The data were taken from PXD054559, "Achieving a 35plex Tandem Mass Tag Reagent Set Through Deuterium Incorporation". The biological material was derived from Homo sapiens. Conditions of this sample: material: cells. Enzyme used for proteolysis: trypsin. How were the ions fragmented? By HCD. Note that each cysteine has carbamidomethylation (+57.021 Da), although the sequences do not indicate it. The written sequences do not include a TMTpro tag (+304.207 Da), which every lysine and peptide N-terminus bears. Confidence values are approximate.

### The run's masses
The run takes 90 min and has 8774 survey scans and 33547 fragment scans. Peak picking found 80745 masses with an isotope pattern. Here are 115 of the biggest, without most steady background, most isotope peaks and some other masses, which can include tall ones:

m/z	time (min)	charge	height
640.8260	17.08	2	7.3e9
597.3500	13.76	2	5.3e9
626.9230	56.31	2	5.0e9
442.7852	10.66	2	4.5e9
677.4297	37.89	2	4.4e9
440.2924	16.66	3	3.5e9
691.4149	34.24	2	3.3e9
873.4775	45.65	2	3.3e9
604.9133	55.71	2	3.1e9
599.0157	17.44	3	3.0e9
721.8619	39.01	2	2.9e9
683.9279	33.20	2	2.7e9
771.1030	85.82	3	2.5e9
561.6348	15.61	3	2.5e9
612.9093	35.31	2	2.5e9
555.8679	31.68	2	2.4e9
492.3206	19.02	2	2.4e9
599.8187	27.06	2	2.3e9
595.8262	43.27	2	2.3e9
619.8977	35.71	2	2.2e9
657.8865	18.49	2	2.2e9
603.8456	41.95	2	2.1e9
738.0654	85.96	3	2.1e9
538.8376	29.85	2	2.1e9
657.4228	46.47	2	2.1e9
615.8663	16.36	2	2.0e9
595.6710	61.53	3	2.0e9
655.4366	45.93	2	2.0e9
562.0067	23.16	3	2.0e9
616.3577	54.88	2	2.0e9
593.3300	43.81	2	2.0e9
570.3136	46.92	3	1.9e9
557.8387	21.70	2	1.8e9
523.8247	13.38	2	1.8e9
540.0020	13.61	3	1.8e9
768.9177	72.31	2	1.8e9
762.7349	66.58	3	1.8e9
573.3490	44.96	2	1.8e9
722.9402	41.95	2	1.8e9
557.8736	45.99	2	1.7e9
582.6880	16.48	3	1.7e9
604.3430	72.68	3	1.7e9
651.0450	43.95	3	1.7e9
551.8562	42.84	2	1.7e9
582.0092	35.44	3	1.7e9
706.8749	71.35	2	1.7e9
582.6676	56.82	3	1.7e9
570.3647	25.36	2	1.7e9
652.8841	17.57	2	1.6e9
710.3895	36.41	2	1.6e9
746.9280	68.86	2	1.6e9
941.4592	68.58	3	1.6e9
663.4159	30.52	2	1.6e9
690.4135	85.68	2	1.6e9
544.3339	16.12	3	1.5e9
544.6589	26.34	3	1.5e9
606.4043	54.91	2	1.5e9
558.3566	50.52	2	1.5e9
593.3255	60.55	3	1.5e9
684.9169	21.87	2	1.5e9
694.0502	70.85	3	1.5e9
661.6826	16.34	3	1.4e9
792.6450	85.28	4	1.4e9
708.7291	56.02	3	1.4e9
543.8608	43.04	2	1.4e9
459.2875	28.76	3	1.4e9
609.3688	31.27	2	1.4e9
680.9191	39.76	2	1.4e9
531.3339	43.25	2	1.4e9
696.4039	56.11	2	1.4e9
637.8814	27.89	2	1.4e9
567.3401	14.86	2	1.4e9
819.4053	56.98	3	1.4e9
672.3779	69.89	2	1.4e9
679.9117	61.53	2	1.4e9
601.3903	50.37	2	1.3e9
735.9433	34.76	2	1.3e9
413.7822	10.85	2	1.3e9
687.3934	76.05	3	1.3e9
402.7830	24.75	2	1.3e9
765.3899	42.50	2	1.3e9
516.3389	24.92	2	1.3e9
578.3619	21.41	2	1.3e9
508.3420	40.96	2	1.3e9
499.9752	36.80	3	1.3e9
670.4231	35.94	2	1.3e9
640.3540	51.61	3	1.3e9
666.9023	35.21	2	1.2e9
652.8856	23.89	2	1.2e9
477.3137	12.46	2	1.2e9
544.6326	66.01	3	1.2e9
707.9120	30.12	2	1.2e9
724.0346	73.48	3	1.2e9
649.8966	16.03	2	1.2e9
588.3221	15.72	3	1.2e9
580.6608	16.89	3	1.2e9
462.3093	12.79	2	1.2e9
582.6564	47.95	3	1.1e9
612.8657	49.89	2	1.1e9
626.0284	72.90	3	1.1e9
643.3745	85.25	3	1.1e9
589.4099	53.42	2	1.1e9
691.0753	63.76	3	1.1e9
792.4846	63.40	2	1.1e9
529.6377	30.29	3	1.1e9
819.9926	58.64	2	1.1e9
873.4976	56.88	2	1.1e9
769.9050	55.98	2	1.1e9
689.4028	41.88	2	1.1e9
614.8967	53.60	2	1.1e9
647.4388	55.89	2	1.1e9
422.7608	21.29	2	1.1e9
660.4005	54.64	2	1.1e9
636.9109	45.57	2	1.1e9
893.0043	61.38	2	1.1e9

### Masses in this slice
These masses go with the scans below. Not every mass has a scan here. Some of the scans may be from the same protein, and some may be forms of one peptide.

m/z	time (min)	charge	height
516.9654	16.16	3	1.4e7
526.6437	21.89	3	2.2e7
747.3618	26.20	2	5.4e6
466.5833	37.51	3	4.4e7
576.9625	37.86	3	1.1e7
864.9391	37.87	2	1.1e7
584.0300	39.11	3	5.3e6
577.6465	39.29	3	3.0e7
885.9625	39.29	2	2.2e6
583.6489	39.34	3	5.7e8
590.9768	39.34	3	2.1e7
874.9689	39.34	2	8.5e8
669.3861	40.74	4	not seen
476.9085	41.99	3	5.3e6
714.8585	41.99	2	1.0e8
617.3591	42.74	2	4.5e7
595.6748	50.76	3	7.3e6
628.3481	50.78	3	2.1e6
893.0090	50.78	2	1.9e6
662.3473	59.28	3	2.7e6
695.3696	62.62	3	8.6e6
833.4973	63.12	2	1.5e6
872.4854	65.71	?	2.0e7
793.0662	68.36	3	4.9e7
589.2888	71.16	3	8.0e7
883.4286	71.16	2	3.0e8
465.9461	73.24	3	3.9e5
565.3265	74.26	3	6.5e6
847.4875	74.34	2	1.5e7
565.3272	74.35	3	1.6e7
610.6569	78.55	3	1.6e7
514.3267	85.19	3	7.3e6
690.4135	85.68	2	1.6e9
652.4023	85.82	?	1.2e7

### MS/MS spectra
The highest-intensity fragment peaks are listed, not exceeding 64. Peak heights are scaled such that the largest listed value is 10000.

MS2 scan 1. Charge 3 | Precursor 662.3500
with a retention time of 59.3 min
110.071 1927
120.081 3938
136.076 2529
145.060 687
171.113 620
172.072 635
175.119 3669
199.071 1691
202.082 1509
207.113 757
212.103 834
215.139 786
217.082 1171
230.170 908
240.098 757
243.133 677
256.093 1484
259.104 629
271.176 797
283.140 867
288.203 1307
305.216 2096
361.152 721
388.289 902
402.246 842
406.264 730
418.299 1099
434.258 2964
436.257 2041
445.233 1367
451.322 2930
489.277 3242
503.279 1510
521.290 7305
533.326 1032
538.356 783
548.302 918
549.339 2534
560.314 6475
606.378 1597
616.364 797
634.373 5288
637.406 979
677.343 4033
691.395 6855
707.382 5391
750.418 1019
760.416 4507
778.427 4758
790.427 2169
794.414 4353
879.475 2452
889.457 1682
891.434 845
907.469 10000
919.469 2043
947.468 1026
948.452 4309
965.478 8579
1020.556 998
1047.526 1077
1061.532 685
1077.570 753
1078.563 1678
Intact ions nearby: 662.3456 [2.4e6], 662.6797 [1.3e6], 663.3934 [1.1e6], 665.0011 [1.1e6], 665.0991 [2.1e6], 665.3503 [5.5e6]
Interpretation: ESIGSELGNSFASNIR 99%
Protein: Zinc finger MYM-type protein 4 (ZMYM4, Q5VZL5)
Explained peaks: 175.119: y1, 288.203: y2, 402.246: y3, 489.277: y4, 560.314: y5, 707.382: y6, 794.414: y7, 965.478: y9, 1078.563: y10, 434.258: b1, 521.290: b2, 634.373: b3, 691.395: b4, 778.427: b5, 907.469: b6, 1020.556: b7, 1077.570: b8, 271.176: y2-NH3, 891.434: y8-NH3, 947.468: y9-H2O, 948.452: y9-NH3, 1061.532: y10-NH3, 503.279: b2-H2O, 616.364: b3-H2O, 760.416: b5-H2O, 889.457: b6-H2O, 406.264: a1, 606.378: a3, 879.475: a6, 145.060: internal-GS, 171.113: internal-IG, 172.072: internal-GN, 199.071: internal-SE-H2O, 202.082: internal-NS, 215.139: internal-EL-CO, 217.082: internal-SE, 243.133: internal-EL, 259.104: internal-GNS, 120.081: imm(F), 305.216: tag ion

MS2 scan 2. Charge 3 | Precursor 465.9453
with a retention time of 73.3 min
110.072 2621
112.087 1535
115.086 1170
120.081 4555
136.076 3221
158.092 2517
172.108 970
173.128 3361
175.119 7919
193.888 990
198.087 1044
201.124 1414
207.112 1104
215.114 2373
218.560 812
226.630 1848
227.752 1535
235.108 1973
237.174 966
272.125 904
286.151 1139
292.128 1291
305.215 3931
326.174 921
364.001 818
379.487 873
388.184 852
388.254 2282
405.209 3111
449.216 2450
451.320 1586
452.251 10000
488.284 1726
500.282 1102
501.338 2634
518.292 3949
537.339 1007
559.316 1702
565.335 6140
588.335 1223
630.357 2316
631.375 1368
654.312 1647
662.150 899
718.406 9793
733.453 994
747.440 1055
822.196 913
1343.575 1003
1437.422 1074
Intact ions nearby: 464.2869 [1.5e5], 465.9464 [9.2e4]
Interpretation: M[Oxidation]LISILTER 99%
Protein: Annexin A3 (ANXA3, P12429)
Explained peaks: 175.119: y1, 405.209: y3, 518.292: y4, 631.375: y5, 718.406: y6, 452.251: b1, 565.335: b2, 158.092: y1-NH3, 286.151: y2-H2O, 388.184: y3-NH3, 500.282: y4-H2O, 501.338: b2-CH4SO, 747.440: b4-H2O, 537.339: a2, 173.128: internal-IS-CO, 201.124: internal-IS, 112.087: imm(R-NH3), 305.215: tag ion

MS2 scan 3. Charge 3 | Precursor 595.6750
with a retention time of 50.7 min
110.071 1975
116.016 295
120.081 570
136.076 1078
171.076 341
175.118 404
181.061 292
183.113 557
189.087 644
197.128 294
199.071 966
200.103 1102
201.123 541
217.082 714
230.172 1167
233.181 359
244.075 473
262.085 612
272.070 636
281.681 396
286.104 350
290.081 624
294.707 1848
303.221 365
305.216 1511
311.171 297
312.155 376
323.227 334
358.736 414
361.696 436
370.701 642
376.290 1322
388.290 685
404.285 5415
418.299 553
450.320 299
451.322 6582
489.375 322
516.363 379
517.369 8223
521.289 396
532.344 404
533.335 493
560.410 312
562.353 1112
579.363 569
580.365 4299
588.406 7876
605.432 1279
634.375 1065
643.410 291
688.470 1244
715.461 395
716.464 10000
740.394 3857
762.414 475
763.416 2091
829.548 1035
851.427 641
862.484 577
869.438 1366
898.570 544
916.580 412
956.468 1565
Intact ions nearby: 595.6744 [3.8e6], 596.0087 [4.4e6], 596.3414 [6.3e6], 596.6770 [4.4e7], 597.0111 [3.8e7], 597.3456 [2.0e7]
Interpretation: VIAQLSECEK 99%
Protein: DNA repair protein RAD50 (RAD50, Q92878)
Explained peaks: 451.322: y1, 580.365: y2, 740.394: y3, 370.701: y3++, 869.438: y4, 956.468: y5, 404.285: b1, 517.369: b2, 588.406: b3, 716.464: b4, 829.548: b5, 916.580: b6, 562.353: y2-H2O, 281.681: y2-H2O++, 361.696: y3-H2O++, 851.427: y4-H2O, 898.570: b6-H2O, 376.290: a1, 489.375: a2, 560.410: a3, 688.470: a4, 183.113: internal-LS-H2O, 189.087: internal-SE-CO, 199.071: internal-SE-H2O, 200.103: internal-AQ, 201.123: internal-LS, 217.082: internal-SE, 262.085: internal-EC-CO, 272.070: internal-EC-H2O, 290.081: internal-EC, 305.216: tag ion

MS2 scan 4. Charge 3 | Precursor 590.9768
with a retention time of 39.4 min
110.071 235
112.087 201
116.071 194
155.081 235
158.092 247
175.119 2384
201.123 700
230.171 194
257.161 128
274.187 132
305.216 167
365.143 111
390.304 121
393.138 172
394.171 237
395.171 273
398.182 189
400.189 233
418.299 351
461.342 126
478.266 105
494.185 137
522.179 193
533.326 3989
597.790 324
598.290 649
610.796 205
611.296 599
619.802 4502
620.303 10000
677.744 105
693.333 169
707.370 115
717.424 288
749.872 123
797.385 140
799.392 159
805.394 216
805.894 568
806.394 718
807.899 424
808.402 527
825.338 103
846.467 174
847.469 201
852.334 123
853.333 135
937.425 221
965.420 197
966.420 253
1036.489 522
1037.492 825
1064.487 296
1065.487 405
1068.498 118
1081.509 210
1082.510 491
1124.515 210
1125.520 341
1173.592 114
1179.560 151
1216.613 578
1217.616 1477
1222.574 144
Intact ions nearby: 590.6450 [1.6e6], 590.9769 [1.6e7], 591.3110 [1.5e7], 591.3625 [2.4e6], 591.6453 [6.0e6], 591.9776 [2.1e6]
Interpretation: LDPGSEETQTLVR and a sodium ion in place of a proton (+21.982 Da), position not fixed by the fragments 90%
Protein: Elongation factor 1-gamma (EEF1G, P26641)
Explained peaks: 175.119: y1, 274.187: y2, 717.424: y6, 846.467: y7, 619.802: y11++, 418.299: b1, 533.326: b2, 158.092: y1-NH3, 257.161: y2-NH3, 1124.515: y10-NH3, 610.796: y11-H2O++, 1036.489: b7-H2O, 390.304: a1, 393.138: internal-PGSE[Cation:Na], 522.179: internal-PGSE[Cation:Na]E, 112.087: imm(R-NH3), 305.216: tag ion

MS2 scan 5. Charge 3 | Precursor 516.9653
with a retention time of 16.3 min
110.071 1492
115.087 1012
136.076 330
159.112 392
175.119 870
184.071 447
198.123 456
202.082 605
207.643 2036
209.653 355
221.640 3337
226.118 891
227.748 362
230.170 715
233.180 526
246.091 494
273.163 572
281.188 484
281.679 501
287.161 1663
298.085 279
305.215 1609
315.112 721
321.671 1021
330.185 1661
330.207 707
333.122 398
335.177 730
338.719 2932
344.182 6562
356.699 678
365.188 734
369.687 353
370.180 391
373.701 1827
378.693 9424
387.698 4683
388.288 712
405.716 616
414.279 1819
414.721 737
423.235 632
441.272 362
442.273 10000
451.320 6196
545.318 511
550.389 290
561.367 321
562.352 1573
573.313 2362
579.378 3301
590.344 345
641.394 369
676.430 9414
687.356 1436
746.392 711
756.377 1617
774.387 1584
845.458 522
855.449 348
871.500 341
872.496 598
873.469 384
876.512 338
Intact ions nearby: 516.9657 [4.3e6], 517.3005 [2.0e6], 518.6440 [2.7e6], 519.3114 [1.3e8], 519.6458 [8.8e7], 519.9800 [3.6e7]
Interpretation: HMNSVPQK 99%
Protein: Nuclear pore complex protein Nup107 (NUP107, P57740)
Explained peaks: 451.320: y1, 579.378: y2, 676.430: y3, 338.719: y3++, 442.273: b1, 221.640: b1++, 573.313: b2, 287.161: b2++, 687.356: b3, 344.182: b3++, 774.387: b4, 387.698: b4++, 561.367: y2-H2O, 562.352: y2-NH3, 281.679: y2-NH3++, 330.207: y3-NH3++, 335.177: b3-H2O++, 756.377: b4-H2O, 378.693: b4-H2O++, 855.449: b5-H2O, 414.279: a1, 545.318: a2, 746.392: a4, 184.071: internal-NS-H2O, 198.123: internal-PQ-CO, 202.082: internal-NS, 226.118: internal-PQ, 246.091: internal-MN, 315.112: internal-MNS-H2O, 333.122: internal-MNS, 110.071: imm(H), 305.215: tag ion

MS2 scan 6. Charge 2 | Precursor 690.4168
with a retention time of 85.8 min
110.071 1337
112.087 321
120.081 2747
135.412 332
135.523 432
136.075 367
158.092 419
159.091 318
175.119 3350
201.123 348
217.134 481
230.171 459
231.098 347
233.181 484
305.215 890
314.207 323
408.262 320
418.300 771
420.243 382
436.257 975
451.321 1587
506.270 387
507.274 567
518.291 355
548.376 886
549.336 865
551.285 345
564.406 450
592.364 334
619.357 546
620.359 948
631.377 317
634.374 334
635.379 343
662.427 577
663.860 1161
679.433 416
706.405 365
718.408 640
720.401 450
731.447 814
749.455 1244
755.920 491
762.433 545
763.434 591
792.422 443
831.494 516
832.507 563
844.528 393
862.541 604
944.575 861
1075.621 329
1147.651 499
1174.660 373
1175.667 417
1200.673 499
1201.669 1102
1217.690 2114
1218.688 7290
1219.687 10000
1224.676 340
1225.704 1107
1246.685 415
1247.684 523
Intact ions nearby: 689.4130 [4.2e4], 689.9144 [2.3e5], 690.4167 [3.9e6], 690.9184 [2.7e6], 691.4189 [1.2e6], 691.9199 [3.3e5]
Relative to scan 2, this peptide measures about 16.00 Da lighter. Recurring here: that scan's y1, y4, y5 and y6. Shifted by that mass: scan 2's b1 to 436.257, b2 to 549.336.
Interpretation: MLISILTER 99%
Protein: Annexin A3 (ANXA3, P12429)
Explained peaks: 175.119: y1, 518.291: y4, 631.377: y5, 718.408: y6, 831.494: y7, 944.575: y8, 436.257: b1, 549.336: b2, 662.427: b3, 749.455: b4, 862.541: b5, 158.092: y1-NH3, 731.447: b4-H2O, 844.528: b5-H2O, 408.262: a1, 314.207: internal-LIS, 112.087: imm(R-NH3), 305.215: tag ion

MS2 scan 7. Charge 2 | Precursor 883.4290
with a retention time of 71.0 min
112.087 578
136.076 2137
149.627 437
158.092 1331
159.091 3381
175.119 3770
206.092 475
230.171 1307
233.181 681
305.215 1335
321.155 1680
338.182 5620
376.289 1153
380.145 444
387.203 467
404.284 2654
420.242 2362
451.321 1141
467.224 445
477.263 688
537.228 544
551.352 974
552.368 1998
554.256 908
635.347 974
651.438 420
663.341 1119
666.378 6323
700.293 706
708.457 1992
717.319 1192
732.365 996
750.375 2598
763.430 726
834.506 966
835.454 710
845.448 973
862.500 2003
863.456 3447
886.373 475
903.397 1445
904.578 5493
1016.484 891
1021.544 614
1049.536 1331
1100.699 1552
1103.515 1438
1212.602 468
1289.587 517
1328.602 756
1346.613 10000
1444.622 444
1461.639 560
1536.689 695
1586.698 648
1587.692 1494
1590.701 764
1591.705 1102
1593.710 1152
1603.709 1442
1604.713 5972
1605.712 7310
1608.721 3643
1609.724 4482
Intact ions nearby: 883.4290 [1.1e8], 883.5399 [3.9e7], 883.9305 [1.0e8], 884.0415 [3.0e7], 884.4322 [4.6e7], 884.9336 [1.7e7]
Interpretation: DGWSLWYSEYR 99%
Protein: Elongation factor 1-gamma (EEF1G, P26641)
Explained peaks: 175.119: y1, 338.182: y2, 467.224: y3, 554.256: y4, 717.319: y5, 903.397: y6, 1016.484: y7, 1103.515: y8, 1289.587: y9, 1346.613: y10, 420.242: b1, 477.263: b2, 663.341: b3, 750.375: b4, 863.456: b5, 1049.536: b6, 1212.602: b7, 158.092: y1-NH3, 321.155: y2-NH3, 537.228: y4-NH3, 700.293: y5-NH3, 886.373: y6-NH3, 1328.602: y10-H2O, 732.365: b4-H2O, 845.448: b5-H2O, 635.347: a3, 1021.544: a6, 380.145: internal-YSE, 387.203: internal-WSL, 112.087: imm(R-NH3), 136.076: imm(Y), 159.091: imm(W), 305.215: tag ion
Looks chimeric with: VFDPVPVGVTK, 2+, precursor 883.54. Ions: 451.321: y1, 551.352: b2, 552.368: y2, 651.438: y3, 666.378: b3, 708.457: y4, 763.430: b4, 862.500: b5, 904.578: y6, 1100.699: y8

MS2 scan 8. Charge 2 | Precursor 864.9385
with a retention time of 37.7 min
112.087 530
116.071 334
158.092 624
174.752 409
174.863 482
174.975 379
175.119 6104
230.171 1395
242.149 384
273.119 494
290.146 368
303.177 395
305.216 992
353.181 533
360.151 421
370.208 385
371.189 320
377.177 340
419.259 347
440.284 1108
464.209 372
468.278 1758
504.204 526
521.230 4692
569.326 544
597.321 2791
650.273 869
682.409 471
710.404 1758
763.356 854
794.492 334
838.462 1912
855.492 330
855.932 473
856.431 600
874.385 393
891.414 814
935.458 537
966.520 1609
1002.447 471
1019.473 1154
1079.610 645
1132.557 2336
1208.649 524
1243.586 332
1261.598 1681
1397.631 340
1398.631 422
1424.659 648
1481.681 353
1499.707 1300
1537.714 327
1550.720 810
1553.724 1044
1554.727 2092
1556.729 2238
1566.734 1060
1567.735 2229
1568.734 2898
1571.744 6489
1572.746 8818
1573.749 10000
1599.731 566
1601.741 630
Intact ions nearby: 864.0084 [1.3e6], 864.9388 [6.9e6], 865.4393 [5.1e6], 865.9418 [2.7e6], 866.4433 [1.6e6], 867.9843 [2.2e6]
Interpretation: YELQQLEGSSDR 99%
Protein: DNA repair protein RAD50 (RAD50, Q92878)
Explained peaks: 175.119: y1, 290.146: y2, 377.177: y3, 464.209: y4, 521.230: y5, 650.273: y6, 763.356: y7, 891.414: y8, 1019.473: y9, 1132.557: y10, 1261.598: y11, 468.278: b1, 597.321: b2, 710.404: b3, 838.462: b4, 966.520: b5, 1079.610: b6, 1208.649: b7, 158.092: y1-NH3, 273.119: y2-NH3, 360.151: y3-NH3, 504.204: y5-NH3, 874.385: y8-NH3, 1002.447: y9-NH3, 1243.586: y11-H2O, 440.284: a1, 569.326: a2, 682.409: a3, 855.932: prec-H2O++, 856.431: prec-NH3++, 242.149: internal-LQ, 353.181: internal-ELQ-H2O, 370.208: internal-LQQ, 371.189: internal-ELQ, 112.087: imm(R-NH3), 305.216: tag ion

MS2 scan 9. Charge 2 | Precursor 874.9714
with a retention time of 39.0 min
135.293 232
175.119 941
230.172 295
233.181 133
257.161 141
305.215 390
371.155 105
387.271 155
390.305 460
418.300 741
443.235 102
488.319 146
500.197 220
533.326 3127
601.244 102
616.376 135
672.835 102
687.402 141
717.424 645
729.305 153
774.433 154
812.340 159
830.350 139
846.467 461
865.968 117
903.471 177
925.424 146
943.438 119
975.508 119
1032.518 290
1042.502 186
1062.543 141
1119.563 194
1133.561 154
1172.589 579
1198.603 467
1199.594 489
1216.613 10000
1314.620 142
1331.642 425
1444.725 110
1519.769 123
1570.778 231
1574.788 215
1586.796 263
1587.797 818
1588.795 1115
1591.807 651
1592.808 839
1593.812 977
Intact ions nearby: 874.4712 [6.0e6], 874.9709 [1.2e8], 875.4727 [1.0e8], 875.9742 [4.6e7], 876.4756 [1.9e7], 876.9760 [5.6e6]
Against scan 4, the neutral mass is about 21.98 Da lighter. Shared peaks include scan 4's b1, b2, y1, y6 and y7.
Interpretation: LDPGSEETQTLVR 99%
Protein: Elongation factor 1-gamma (EEF1G, P26641)
Explained peaks: 175.119: y1, 387.271: y3, 488.319: y4, 616.376: y5, 717.424: y6, 846.467: y7, 975.508: y8, 1062.543: y9, 1119.563: y10, 1216.613: y11, 1331.642: y12, 418.300: b1, 533.326: b2, 687.402: b4, 774.433: b5, 903.471: b6, 1032.518: b7, 1133.561: b8, 257.161: y2-NH3, 1198.603: y11-H2O, 1199.594: y11-NH3, 1314.620: y12-NH3, 390.305: a1, 865.968: prec-H2O++, 371.155: internal-PGSE, 500.197: internal-PGSEE, 601.244: internal-PGSEET, 305.215: tag ion

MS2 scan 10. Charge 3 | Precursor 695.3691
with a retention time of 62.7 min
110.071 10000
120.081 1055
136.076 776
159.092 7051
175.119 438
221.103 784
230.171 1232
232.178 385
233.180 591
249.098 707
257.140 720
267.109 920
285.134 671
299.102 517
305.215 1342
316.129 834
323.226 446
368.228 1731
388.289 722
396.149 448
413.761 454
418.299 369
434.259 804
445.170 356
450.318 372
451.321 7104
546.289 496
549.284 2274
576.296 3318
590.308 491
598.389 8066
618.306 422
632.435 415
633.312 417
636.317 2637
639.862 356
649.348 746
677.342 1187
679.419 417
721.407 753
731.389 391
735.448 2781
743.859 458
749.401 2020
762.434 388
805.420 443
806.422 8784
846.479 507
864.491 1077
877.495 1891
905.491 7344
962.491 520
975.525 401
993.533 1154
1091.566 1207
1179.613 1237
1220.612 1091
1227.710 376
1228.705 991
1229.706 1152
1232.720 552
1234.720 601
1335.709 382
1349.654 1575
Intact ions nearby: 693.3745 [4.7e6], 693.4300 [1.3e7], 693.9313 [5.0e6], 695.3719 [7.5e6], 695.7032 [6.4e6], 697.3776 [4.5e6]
Interpretation: EDSLGVWEEHFK 99%
Protein: CLIP-associating protein 1 (CLASP1, Q7Z460)
Explained peaks: 451.321: y1, 598.389: y2, 735.448: y3, 368.228: y3++, 864.491: y4, 993.533: y5, 1179.613: y6, 590.308: y6++, 1335.709: y8, 434.259: b1, 549.284: b2, 636.317: b3, 749.401: b4, 806.422: b5, 905.491: b6, 1091.566: b7, 1220.612: b8, 1349.654: b9, 743.859: b10++, 846.479: y4-H2O, 975.525: y5-H2O, 618.306: b3-H2O, 731.389: b4-H2O, 721.407: a4, 877.495: a6, 249.098: internal-EH-H2O, 257.140: internal-HF-CO, 267.109: internal-EH, 285.134: internal-HF, 316.129: internal-WE, 396.149: internal-EEH, 445.170: internal-WEE, 110.071: imm(H), 120.081: imm(F), 159.092: imm(W), 305.215: tag ion

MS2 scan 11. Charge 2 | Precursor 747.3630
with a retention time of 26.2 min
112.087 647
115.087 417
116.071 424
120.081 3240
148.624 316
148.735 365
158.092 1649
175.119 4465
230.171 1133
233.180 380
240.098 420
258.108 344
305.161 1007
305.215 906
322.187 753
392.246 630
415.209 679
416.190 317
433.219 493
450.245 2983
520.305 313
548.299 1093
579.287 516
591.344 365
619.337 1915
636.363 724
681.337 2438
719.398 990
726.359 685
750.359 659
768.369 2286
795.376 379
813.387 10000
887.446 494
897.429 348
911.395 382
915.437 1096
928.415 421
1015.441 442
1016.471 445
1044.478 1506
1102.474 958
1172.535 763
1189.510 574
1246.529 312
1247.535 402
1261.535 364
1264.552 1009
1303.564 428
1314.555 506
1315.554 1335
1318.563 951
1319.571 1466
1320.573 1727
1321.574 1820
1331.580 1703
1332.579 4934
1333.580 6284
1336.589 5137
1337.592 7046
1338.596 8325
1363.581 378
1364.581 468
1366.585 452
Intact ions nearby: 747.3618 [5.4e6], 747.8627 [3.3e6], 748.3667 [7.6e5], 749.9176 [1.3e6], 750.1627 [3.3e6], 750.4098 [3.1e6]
Interpretation: SSSDSFEQFR 99%
Protein: Bromodomain-containing protein 4 (BRD4, O60885)
Explained peaks: 175.119: y1, 322.187: y2, 450.245: y3, 579.287: y4, 726.359: y5, 813.387: y6, 928.415: y7, 1015.441: y8, 1102.474: y9, 392.246: b1, 681.337: b4, 768.369: b5, 915.437: b6, 1044.478: b7, 1172.535: b8, 158.092: y1-NH3, 305.161: y2-NH3, 433.219: y3-NH3, 795.376: y6-H2O, 911.395: y7-NH3, 548.299: b3-H2O, 750.359: b5-H2O, 897.429: b6-H2O, 887.446: a6, 240.098: internal-EQ-H2O, 258.108: internal-EQ, 112.087: imm(R-NH3), 120.081: imm(F), 305.215: tag ion

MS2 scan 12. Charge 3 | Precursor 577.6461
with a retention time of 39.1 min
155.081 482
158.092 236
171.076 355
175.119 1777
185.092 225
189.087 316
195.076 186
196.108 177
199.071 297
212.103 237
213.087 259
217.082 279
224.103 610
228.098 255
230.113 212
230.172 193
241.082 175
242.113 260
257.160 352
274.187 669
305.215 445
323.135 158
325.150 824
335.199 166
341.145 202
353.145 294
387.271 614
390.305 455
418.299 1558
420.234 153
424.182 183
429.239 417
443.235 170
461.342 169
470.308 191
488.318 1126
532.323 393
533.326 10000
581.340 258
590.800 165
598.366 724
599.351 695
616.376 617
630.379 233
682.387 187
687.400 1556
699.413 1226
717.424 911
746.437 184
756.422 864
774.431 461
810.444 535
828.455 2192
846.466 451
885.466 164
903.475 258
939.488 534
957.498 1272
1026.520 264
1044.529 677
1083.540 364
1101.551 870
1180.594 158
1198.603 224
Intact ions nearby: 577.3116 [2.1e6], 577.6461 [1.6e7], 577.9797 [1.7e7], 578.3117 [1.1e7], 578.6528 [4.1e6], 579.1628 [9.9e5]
Relative to scan 9, this peptide measures about 18.01 Da lighter. Shared peaks include scan 9's b2, b4, b5, b6, y1, y3, y4 and y5. Shifted by that mass: scan 9's y6 to 699.413, y7 to 828.455, y8 to 957.498, y9 to 1044.529, y10 to 1101.551.
Interpretation: LDPGSEET[Dehydrated]QTLVR 85%
Protein: Elongation factor 1-gamma (EEF1G, P26641)
Explained peaks: 175.119: y1, 274.187: y2, 387.271: y3, 488.318: y4, 616.376: y5, 699.413: y6, 828.455: y7, 957.498: y8, 1044.529: y9, 1101.551: y10, 1198.603: y11, 418.299: b1, 533.326: b2, 630.379: b3, 687.400: b4, 774.431: b5, 903.475: b6, 158.092: y1-NH3, 257.160: y2-NH3, 470.308: y4-H2O, 598.366: y5-H2O, 599.351: y5-NH3, 682.387: y6-NH3, 810.444: y7-H2O, 939.488: y8-H2O, 1026.520: y9-H2O, 1083.540: y10-H2O, 1180.594: y11-H2O, 590.800: y11-H2O++, 756.422: b5-H2O, 885.466: b6-H2O, 390.305: a1, 746.437: a5, 155.081: internal-PG, 185.092: internal-DP-CO, 189.087: internal-SE-CO, 199.071: internal-SE-H2O, 212.103: internal-T[Dehydrated]Q, 213.087: internal-DP, 217.082: internal-SE, 224.103: internal-PGS-H2O, 230.113: internal-QT, 242.113: internal-PGS, 323.135: internal-ET[Dehydrated]Q-H2O, 341.145: internal-ET[Dehydrated]Q, 305.215: tag ion

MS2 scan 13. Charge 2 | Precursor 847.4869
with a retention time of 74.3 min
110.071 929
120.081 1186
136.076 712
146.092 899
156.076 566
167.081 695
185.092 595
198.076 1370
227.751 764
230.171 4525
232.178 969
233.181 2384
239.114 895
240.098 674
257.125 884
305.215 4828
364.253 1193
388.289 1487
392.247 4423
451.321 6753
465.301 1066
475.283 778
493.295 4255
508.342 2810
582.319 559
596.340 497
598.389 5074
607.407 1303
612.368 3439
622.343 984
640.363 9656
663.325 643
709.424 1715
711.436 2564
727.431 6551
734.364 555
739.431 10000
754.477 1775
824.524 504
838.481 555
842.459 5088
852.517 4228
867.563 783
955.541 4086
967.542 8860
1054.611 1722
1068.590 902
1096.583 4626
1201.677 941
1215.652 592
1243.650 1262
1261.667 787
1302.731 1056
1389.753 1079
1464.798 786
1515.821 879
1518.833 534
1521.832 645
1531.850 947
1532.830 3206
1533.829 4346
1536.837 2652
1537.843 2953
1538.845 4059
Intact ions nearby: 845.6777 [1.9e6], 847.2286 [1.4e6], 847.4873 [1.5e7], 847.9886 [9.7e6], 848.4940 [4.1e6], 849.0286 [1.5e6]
Interpretation: STFVLDEFK 99%
Protein: Elongation factor 1-gamma (EEF1G, P26641)
Explained peaks: 451.321: y1, 598.389: y2, 727.431: y3, 842.459: y4, 955.541: y5, 1054.611: y6, 1201.677: y7, 1302.731: y8, 392.247: b1, 493.295: b2, 640.363: b3, 739.431: b4, 852.517: b5, 967.542: b6, 1096.583: b7, 1243.650: b8, 709.424: y3-H2O, 475.283: b2-H2O, 364.253: a1, 465.301: a2, 612.368: a3, 711.436: a4, 824.524: a5, 1068.590: a7, 1215.652: a8, 838.481: prec-H2O++, 120.081: imm(F), 305.215: tag ion

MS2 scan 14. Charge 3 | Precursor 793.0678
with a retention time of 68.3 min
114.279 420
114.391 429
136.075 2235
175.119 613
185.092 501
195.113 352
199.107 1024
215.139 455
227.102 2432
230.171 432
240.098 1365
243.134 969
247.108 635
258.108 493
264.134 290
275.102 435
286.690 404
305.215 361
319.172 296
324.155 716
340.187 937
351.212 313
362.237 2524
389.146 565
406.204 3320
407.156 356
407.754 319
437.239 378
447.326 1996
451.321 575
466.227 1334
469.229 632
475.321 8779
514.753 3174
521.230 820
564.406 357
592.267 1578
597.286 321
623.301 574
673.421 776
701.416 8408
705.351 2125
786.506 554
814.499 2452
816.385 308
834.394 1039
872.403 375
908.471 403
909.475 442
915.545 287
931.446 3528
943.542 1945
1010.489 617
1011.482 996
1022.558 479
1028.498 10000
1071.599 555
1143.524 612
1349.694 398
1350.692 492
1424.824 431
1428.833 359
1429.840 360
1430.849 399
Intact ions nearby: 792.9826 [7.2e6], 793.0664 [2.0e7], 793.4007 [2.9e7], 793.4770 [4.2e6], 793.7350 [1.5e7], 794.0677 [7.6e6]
Interpretation: GIPELEQYDPPELADSSGR 99%
Protein: N-terminal kinase-like protein (SCYL1, Q96KG9)
Explained peaks: 175.119: y1, 319.172: y3, 406.204: y4, 521.230: y5, 592.267: y6, 705.351: y7, 834.394: y8, 931.446: y9, 466.227: y9++, 1028.498: y10, 514.753: y10++, 1143.524: y11, 362.237: b1, 475.321: b2, 701.416: b4, 814.499: b5, 943.542: b6, 1071.599: b7, 1349.694: b9, 816.385: y8-H2O, 1010.489: y10-H2O, 1011.482: y10-NH3, 447.326: a2, 673.421: a4, 786.506: a5, 915.545: a6, 195.113: internal-PP, 199.107: internal-PE-CO, 215.139: internal-EL-CO, 227.102: internal-PE, 240.098: internal-EQ-H2O, 243.134: internal-EL, 258.108: internal-EQ, 324.155: internal-PPE, 340.187: internal-IPE, 407.156: internal-QYD, 437.239: internal-PPEL, 469.229: internal-PELE, 597.286: internal-PELEQ, 623.301: internal-PPELAD, 136.075: imm(Y), 305.215: tag ion, 1350.692: b9 isotope

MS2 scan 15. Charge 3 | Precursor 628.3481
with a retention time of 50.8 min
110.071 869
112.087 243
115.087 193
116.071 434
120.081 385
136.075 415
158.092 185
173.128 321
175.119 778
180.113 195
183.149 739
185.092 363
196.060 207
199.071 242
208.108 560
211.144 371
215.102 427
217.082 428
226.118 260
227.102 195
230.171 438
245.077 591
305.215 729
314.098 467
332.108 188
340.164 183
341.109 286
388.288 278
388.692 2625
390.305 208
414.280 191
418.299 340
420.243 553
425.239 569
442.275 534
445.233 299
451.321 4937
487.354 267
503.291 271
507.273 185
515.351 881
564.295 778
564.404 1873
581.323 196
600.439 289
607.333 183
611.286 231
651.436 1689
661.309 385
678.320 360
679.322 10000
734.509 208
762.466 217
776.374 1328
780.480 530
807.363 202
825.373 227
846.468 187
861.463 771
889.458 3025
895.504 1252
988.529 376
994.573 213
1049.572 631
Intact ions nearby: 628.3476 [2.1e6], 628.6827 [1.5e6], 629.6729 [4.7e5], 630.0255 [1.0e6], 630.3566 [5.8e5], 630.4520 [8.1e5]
Interpretation: DSGDPLVDESLK 99%
Protein: General transcription factor II-I repeat domain-containing protein 1 (GTF2IRD1, Q9UHL9)
Explained peaks: 451.321: y1, 564.404: y2, 651.436: y3, 780.480: y4, 895.504: y5, 994.573: y6, 420.243: b1, 507.273: b2, 564.295: b3, 679.322: b4, 776.374: b5, 889.458: b6, 988.529: b7, 762.466: y4-H2O, 661.309: b4-H2O, 861.463: a6, 183.149: internal-PL-CO, 199.071: internal-ES-H2O, 211.144: internal-PL, 215.102: internal-VD, 217.082: internal-ES, 245.077: internal-DE, 314.098: internal-DES-H2O, 332.108: internal-DES, 425.239: internal-DPLV, 305.215: tag ion

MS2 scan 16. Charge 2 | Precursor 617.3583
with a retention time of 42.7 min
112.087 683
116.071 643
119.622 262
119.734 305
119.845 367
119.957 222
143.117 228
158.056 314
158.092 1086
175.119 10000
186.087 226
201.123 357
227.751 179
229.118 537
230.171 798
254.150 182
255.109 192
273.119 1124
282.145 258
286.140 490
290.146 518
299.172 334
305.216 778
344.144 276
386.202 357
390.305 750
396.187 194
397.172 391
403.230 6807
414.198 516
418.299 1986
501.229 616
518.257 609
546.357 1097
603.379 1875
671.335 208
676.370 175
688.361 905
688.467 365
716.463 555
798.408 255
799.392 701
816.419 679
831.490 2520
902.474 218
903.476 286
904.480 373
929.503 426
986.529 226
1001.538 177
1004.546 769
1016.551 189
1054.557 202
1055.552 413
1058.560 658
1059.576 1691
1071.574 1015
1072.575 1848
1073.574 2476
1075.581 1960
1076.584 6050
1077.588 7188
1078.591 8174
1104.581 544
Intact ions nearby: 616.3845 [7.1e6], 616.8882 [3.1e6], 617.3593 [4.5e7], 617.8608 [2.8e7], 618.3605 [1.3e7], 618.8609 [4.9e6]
Interpretation: LQGIDLDR 99%
Protein: DNA repair protein RAD50 (RAD50, Q92878)
Explained peaks: 175.119: y1, 290.146: y2, 403.230: y3, 518.257: y4, 688.361: y6, 816.419: y7, 418.299: b1, 546.357: b2, 603.379: b3, 716.463: b4, 831.490: b5, 158.092: y1-NH3, 273.119: y2-NH3, 386.202: y3-NH3, 501.229: y4-NH3, 671.335: y6-NH3, 798.408: y7-H2O, 799.392: y7-NH3, 390.305: a1, 688.467: a4, 186.087: internal-QG, 201.123: internal-ID-CO, 229.118: internal-ID, 286.140: internal-GID, 299.172: internal-QGI, 344.144: internal-DLD, 414.198: internal-QGID, 112.087: imm(R-NH3), 305.216: tag ion

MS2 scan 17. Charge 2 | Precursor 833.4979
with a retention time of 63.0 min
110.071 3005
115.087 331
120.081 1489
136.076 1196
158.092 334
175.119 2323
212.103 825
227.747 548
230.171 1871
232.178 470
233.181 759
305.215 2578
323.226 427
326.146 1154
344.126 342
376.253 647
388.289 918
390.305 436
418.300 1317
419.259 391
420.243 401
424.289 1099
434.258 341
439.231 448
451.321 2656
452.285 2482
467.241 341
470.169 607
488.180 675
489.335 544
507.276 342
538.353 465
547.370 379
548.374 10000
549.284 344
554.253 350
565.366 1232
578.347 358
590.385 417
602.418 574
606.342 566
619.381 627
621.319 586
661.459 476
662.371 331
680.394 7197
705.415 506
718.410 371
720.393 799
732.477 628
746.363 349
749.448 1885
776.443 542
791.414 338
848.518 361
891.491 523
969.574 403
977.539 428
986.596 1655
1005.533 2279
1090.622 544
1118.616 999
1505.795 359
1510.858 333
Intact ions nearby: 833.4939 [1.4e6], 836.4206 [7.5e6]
Interpretation: FLDPNNIPK 99%
Protein: Dolichyl pyrophosphate Glc1Man9GlcNAc2 alpha-1,3-glucosyltransferase (ALG8, Q9BVK2)
Explained peaks: 451.321: y1, 548.374: y2, 661.459: y3, 986.596: y6, 452.285: b1, 565.366: b2, 680.394: b3, 891.491: b5, 1005.533: b6, 1118.616: b7, 969.574: y6-NH3, 424.289: a1, 977.539: a6, 1090.622: a7, 212.103: internal-PN, 326.146: internal-PNN, 439.231: internal-PNNI, 120.081: imm(F), 305.215: tag ion

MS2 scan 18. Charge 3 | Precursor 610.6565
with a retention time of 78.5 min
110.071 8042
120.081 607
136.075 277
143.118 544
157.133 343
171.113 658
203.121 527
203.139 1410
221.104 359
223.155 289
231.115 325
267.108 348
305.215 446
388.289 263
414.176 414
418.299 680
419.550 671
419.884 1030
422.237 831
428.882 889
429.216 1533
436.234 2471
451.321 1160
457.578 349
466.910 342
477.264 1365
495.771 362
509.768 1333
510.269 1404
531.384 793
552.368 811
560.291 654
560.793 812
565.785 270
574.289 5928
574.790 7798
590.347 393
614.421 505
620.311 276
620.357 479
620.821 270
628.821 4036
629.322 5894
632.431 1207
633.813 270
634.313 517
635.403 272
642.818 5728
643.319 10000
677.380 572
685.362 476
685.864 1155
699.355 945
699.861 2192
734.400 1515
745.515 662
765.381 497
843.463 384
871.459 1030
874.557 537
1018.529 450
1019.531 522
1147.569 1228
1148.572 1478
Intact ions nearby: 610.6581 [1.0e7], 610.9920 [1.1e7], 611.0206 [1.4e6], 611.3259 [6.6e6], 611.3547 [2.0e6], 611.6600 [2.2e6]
Interpretation: GDLSGHFEHLMVAL 99%
Protein: Annexin A3 (ANXA3, P12429)
Explained peaks: 203.139: y2, 477.264: b2, 590.347: b3, 677.380: b4, 734.400: b5, 871.459: b6, 436.234: b6++, 1018.529: b7, 509.768: b7++, 1147.569: b8, 574.289: b8++, 642.818: b9++, 699.355: b10++, 633.813: b9-H2O++, 843.463: a6, 414.176: internal-HFE, 110.071: imm(H), 120.081: imm(F), 305.215: tag ion, 510.269: b7++ isotope, 574.790: b8++ isotope, 1019.531: b7 isotope, 1148.572: b8 isotope

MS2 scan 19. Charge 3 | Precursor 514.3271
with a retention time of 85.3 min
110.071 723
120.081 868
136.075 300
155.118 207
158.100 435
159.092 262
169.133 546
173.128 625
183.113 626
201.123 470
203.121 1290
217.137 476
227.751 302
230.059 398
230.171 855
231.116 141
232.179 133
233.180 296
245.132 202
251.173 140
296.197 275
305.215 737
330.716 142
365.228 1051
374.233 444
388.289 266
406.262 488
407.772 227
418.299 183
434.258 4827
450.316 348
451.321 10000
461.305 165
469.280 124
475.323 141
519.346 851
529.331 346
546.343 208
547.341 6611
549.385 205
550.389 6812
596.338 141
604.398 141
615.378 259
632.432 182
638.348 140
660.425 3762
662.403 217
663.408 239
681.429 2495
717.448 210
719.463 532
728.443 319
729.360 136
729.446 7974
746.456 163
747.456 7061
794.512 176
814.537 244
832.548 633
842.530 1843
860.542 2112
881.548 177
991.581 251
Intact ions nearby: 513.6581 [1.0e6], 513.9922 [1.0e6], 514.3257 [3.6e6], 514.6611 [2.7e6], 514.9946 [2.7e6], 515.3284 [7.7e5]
Interpretation: EILSLMVK 99%
Protein: TNF receptor-associated factor 6 (TRAF6, Q9Y4K3)
Explained peaks: 451.321: y1, 550.389: y2, 681.429: y3, 794.512: y4, 881.548: y5, 434.258: b1, 547.341: b2, 660.425: b3, 747.456: b4, 860.542: b5, 991.581: b6, 529.331: b2-H2O, 729.446: b4-H2O, 842.530: b5-H2O, 406.262: a1, 519.346: a2, 632.432: a3, 719.463: a4, 832.548: a5, 173.128: internal-LS-CO, 183.113: internal-LS-H2O, 201.123: internal-LS, 203.121: internal-MV-CO, 217.137: internal-LM-CO, 231.116: internal-MV, 245.132: internal-LM, 305.215: tag ion

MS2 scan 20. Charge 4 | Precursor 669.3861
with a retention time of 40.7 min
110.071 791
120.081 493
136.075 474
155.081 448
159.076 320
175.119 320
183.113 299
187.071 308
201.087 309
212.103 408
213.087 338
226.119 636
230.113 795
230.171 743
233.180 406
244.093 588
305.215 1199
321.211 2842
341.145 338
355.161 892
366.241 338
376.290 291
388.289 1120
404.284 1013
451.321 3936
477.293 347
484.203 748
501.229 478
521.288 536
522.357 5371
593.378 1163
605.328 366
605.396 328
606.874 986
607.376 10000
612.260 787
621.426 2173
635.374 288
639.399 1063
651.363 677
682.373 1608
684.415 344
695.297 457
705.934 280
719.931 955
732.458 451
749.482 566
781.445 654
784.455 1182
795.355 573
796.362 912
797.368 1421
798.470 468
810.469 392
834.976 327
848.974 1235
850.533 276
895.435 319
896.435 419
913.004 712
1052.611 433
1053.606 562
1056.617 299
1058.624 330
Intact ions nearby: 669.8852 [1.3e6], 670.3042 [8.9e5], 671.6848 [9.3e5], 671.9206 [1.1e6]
Interpretation: VYDVKPGAEEQTQVAK 99%
Protein: N-terminal kinase-like protein (SCYL1, Q96KG9)
Explained peaks: 451.321: y1, 522.357: y2, 621.426: y3, 749.482: y4, 850.533: y5, 404.284: b1, 682.373: b3, 781.445: b4, 607.376: b5++, 684.415: b7++, 719.931: b8++, 784.455: b9++, 848.974: b10++, 913.004: b11++, 732.458: y4-NH3, 376.290: a1, 155.081: internal-PG, 201.087: internal-AE, 212.103: internal-QT-H2O, 226.119: internal-PGA, 230.113: internal-QT, 355.161: internal-PGAE, 484.203: internal-PGAEE, 612.260: internal-PGAEEQ, 810.469: internal-YDVK, 136.075: imm(Y), 305.215: tag ion

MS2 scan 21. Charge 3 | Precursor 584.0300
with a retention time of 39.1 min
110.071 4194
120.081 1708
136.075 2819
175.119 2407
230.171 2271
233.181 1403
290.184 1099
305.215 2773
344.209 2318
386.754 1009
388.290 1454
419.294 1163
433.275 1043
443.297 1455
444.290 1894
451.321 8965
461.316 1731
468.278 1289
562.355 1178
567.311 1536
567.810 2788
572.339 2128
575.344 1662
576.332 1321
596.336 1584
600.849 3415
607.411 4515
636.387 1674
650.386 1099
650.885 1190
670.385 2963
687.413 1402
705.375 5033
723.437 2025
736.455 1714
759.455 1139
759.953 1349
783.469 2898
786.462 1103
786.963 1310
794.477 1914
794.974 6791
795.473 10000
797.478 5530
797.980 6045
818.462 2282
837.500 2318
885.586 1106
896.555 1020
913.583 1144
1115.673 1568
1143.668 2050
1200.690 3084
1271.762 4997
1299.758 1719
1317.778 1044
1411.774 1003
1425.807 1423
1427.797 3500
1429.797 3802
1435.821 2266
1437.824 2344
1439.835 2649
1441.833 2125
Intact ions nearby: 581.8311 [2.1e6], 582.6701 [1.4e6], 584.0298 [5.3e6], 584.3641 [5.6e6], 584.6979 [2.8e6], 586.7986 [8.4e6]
Interpretation: RPELLTEGVK 99%
Protein: General transcription factor II-I repeat domain-containing protein 1 (GTF2IRD1, Q9UHL9)
Explained peaks: 451.321: y1, 607.411: y3, 736.455: y4, 837.500: y5, 461.316: b1, 687.413: b3, 344.209: b3++, 913.583: b5, 1143.668: b7, 572.339: b7++, 1200.690: b8, 600.849: b8++, 1299.758: b9, 650.386: b9++, 1271.762: y9-H2O, 636.387: y9-H2O++, 670.385: b3-NH3, 783.469: b4-NH3, 896.555: b5-NH3, 885.586: a5, 1115.673: a7, 305.215: tag ion, 650.885: b9++ isotope

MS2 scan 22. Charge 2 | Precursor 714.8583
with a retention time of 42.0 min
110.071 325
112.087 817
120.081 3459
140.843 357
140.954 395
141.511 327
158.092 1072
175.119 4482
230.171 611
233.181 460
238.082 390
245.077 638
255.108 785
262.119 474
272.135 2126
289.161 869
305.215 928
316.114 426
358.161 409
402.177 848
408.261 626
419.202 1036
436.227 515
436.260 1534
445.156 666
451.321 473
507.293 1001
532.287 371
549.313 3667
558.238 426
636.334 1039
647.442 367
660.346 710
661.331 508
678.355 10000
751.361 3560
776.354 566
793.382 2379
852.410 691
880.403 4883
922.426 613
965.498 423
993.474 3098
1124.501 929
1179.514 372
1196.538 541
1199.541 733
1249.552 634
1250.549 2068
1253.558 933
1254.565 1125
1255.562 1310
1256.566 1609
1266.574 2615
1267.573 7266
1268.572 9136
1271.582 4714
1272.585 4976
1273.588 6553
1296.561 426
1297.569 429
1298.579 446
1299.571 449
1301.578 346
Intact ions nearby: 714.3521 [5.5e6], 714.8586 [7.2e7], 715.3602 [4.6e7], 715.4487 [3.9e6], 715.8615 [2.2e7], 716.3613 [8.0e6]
Interpretation: MAEDELFNR 99%
Protein: Nuclear pore complex protein Nup107 (NUP107, P57740)
Explained peaks: 175.119: y1, 289.161: y2, 436.227: y3, 549.313: y4, 678.355: y5, 793.382: y6, 922.426: y7, 507.293: b2, 636.334: b3, 751.361: b4, 880.403: b5, 158.092: y1-NH3, 272.135: y2-NH3, 419.202: y3-NH3, 532.287: y4-NH3, 660.346: y5-H2O, 661.331: y5-NH3, 776.354: y6-NH3, 408.261: a1, 852.410: a5, 245.077: internal-ED, 262.119: internal-FN, 316.114: internal-AED, 358.161: internal-DEL, 445.156: internal-AEDE, 112.087: imm(R-NH3), 120.081: imm(F), 305.215: tag ion

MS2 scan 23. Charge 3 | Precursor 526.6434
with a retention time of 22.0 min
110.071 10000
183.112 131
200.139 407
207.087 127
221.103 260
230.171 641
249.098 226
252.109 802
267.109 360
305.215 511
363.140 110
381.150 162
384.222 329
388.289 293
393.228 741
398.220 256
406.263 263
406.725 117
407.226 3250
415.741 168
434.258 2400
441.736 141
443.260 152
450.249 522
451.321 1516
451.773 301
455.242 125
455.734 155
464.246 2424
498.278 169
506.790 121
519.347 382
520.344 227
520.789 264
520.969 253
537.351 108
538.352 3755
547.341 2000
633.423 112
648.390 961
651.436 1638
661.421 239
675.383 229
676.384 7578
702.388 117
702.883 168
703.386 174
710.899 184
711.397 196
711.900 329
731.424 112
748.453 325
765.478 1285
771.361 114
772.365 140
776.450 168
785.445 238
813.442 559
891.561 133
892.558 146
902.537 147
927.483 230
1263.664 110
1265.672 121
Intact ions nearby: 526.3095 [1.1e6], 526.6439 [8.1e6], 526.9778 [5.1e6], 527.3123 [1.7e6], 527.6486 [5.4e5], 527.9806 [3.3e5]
Interpretation: EIEHNLSK 99%
Protein: DNA repair protein RAD50 (RAD50, Q92878)
Explained peaks: 451.321: y1, 538.352: y2, 651.436: y3, 765.478: y4, 902.537: y5, 451.773: y5++, 434.258: b1, 547.341: b2, 676.384: b3, 813.442: b4, 407.226: b4++, 927.483: b5, 464.246: b5++, 520.789: b6++, 520.344: y2-H2O, 633.423: y3-H2O, 748.453: y4-NH3, 443.260: y5-NH3++, 398.220: b4-H2O++, 455.242: b5-H2O++, 455.734: b5-NH3++, 406.263: a1, 519.347: a2, 648.390: a3, 785.445: a4, 520.969: prec-NH3+++, 249.098: internal-EH-H2O, 252.109: internal-HN, 267.109: internal-EH, 363.140: internal-EHN-H2O, 381.150: internal-EHN, 110.071: imm(H), 305.215: tag ion

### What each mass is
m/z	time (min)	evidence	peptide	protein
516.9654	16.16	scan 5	HMNSVPQK	NUP107
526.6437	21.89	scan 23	EIEHNLSK	RAD50
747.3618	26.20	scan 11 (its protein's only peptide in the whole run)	SSSDSFEQFR	BRD4 (rests on one peptide)
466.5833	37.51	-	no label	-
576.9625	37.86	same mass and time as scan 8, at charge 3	YELQQLEGSSDR	RAD50
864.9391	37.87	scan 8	YELQQLEGSSDR	RAD50
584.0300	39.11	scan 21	RPELLTEGVK	GTF2IRD1
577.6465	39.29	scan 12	LDPGSEET[Dehydrated]QTLVR	EEF1G
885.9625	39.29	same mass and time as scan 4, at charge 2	LDPGSEETQTLVR and a sodium ion in place of a proton (+21.982 Da), position not fixed by the fragments	EEF1G
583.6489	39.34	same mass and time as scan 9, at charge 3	LDPGSEETQTLVR	EEF1G
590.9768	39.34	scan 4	LDPGSEETQTLVR, carrying a sodium ion in place of a proton (+21.982 Da) at an undetermined site	EEF1G
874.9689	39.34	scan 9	LDPGSEETQTLVR	EEF1G
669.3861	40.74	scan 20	VYDVKPGAEEQTQVAK	SCYL1
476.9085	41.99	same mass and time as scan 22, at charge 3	MAEDELFNR	NUP107
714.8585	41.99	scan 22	MAEDELFNR	NUP107
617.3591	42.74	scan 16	LQGIDLDR	RAD50
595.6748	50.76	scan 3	VIAQLSECEK	RAD50
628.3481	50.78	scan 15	DSGDPLVDESLK	GTF2IRD1
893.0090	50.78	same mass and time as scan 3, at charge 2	VIAQLSECEK	RAD50
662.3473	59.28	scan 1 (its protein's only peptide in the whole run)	ESIGSELGNSFASNIR	ZMYM4 (rests on one peptide)
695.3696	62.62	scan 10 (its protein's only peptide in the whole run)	EDSLGVWEEHFK	CLASP1 (rests on one peptide)
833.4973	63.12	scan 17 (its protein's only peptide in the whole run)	FLDPNNIPK	ALG8 (rests on one peptide)
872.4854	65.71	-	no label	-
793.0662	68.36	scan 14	GIPELEQYDPPELADSSGR	SCYL1
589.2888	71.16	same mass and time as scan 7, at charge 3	DGWSLWYSEYR	EEF1G
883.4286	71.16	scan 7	DGWSLWYSEYR	EEF1G
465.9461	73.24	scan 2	M[Oxidation]LISILTER	ANXA3
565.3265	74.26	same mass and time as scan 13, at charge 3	STFVLDEFK	EEF1G
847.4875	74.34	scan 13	STFVLDEFK	EEF1G
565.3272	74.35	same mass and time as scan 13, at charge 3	STFVLDEFK	EEF1G
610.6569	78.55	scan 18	GDLSGHFEHLMVAL	ANXA3
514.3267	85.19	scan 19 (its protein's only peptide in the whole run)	EILSLMVK	TRAF6 (rests on one peptide)
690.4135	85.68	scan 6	MLISILTER	ANXA3
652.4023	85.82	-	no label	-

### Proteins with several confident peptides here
- Scans 2, 6 and 18: 2 peptides of Annexin A3 (ANXA3, P12429). These scans cover residues 40-48 and 74-87 of its 323 residues.
- Scans 3, 8, 16 and 23: 4 peptides of DNA repair protein RAD50 (RAD50, Q92878). These scans cover residues 257-264, 462-473, 816-823 and 983-992 of its 1312 residues.
- Scans 4, 7, 9, 12 and 13: 3 peptides of Elongation factor 1-gamma (EEF1G, P26641). These scans cover residues 286-294, 317-327 and 402-414 of its 437 residues.
- Scans 5 and 22: 2 peptides of Nuclear pore complex protein Nup107 (NUP107, P57740). These scans cover residues 414-422 and 766-773 of its 925 residues.
- Scans 14 and 20: 2 peptides of N-terminal kinase-like protein (SCYL1, Q96KG9). These scans cover residues 47-62 and 177-195 of its 808 residues.
- Scans 15 and 21: 2 peptides of General transcription factor II-I repeat domain-containing protein 1 (GTF2IRD1, Q9UHL9). These scans cover residues 639-648 and 673-684 of its 959 residues.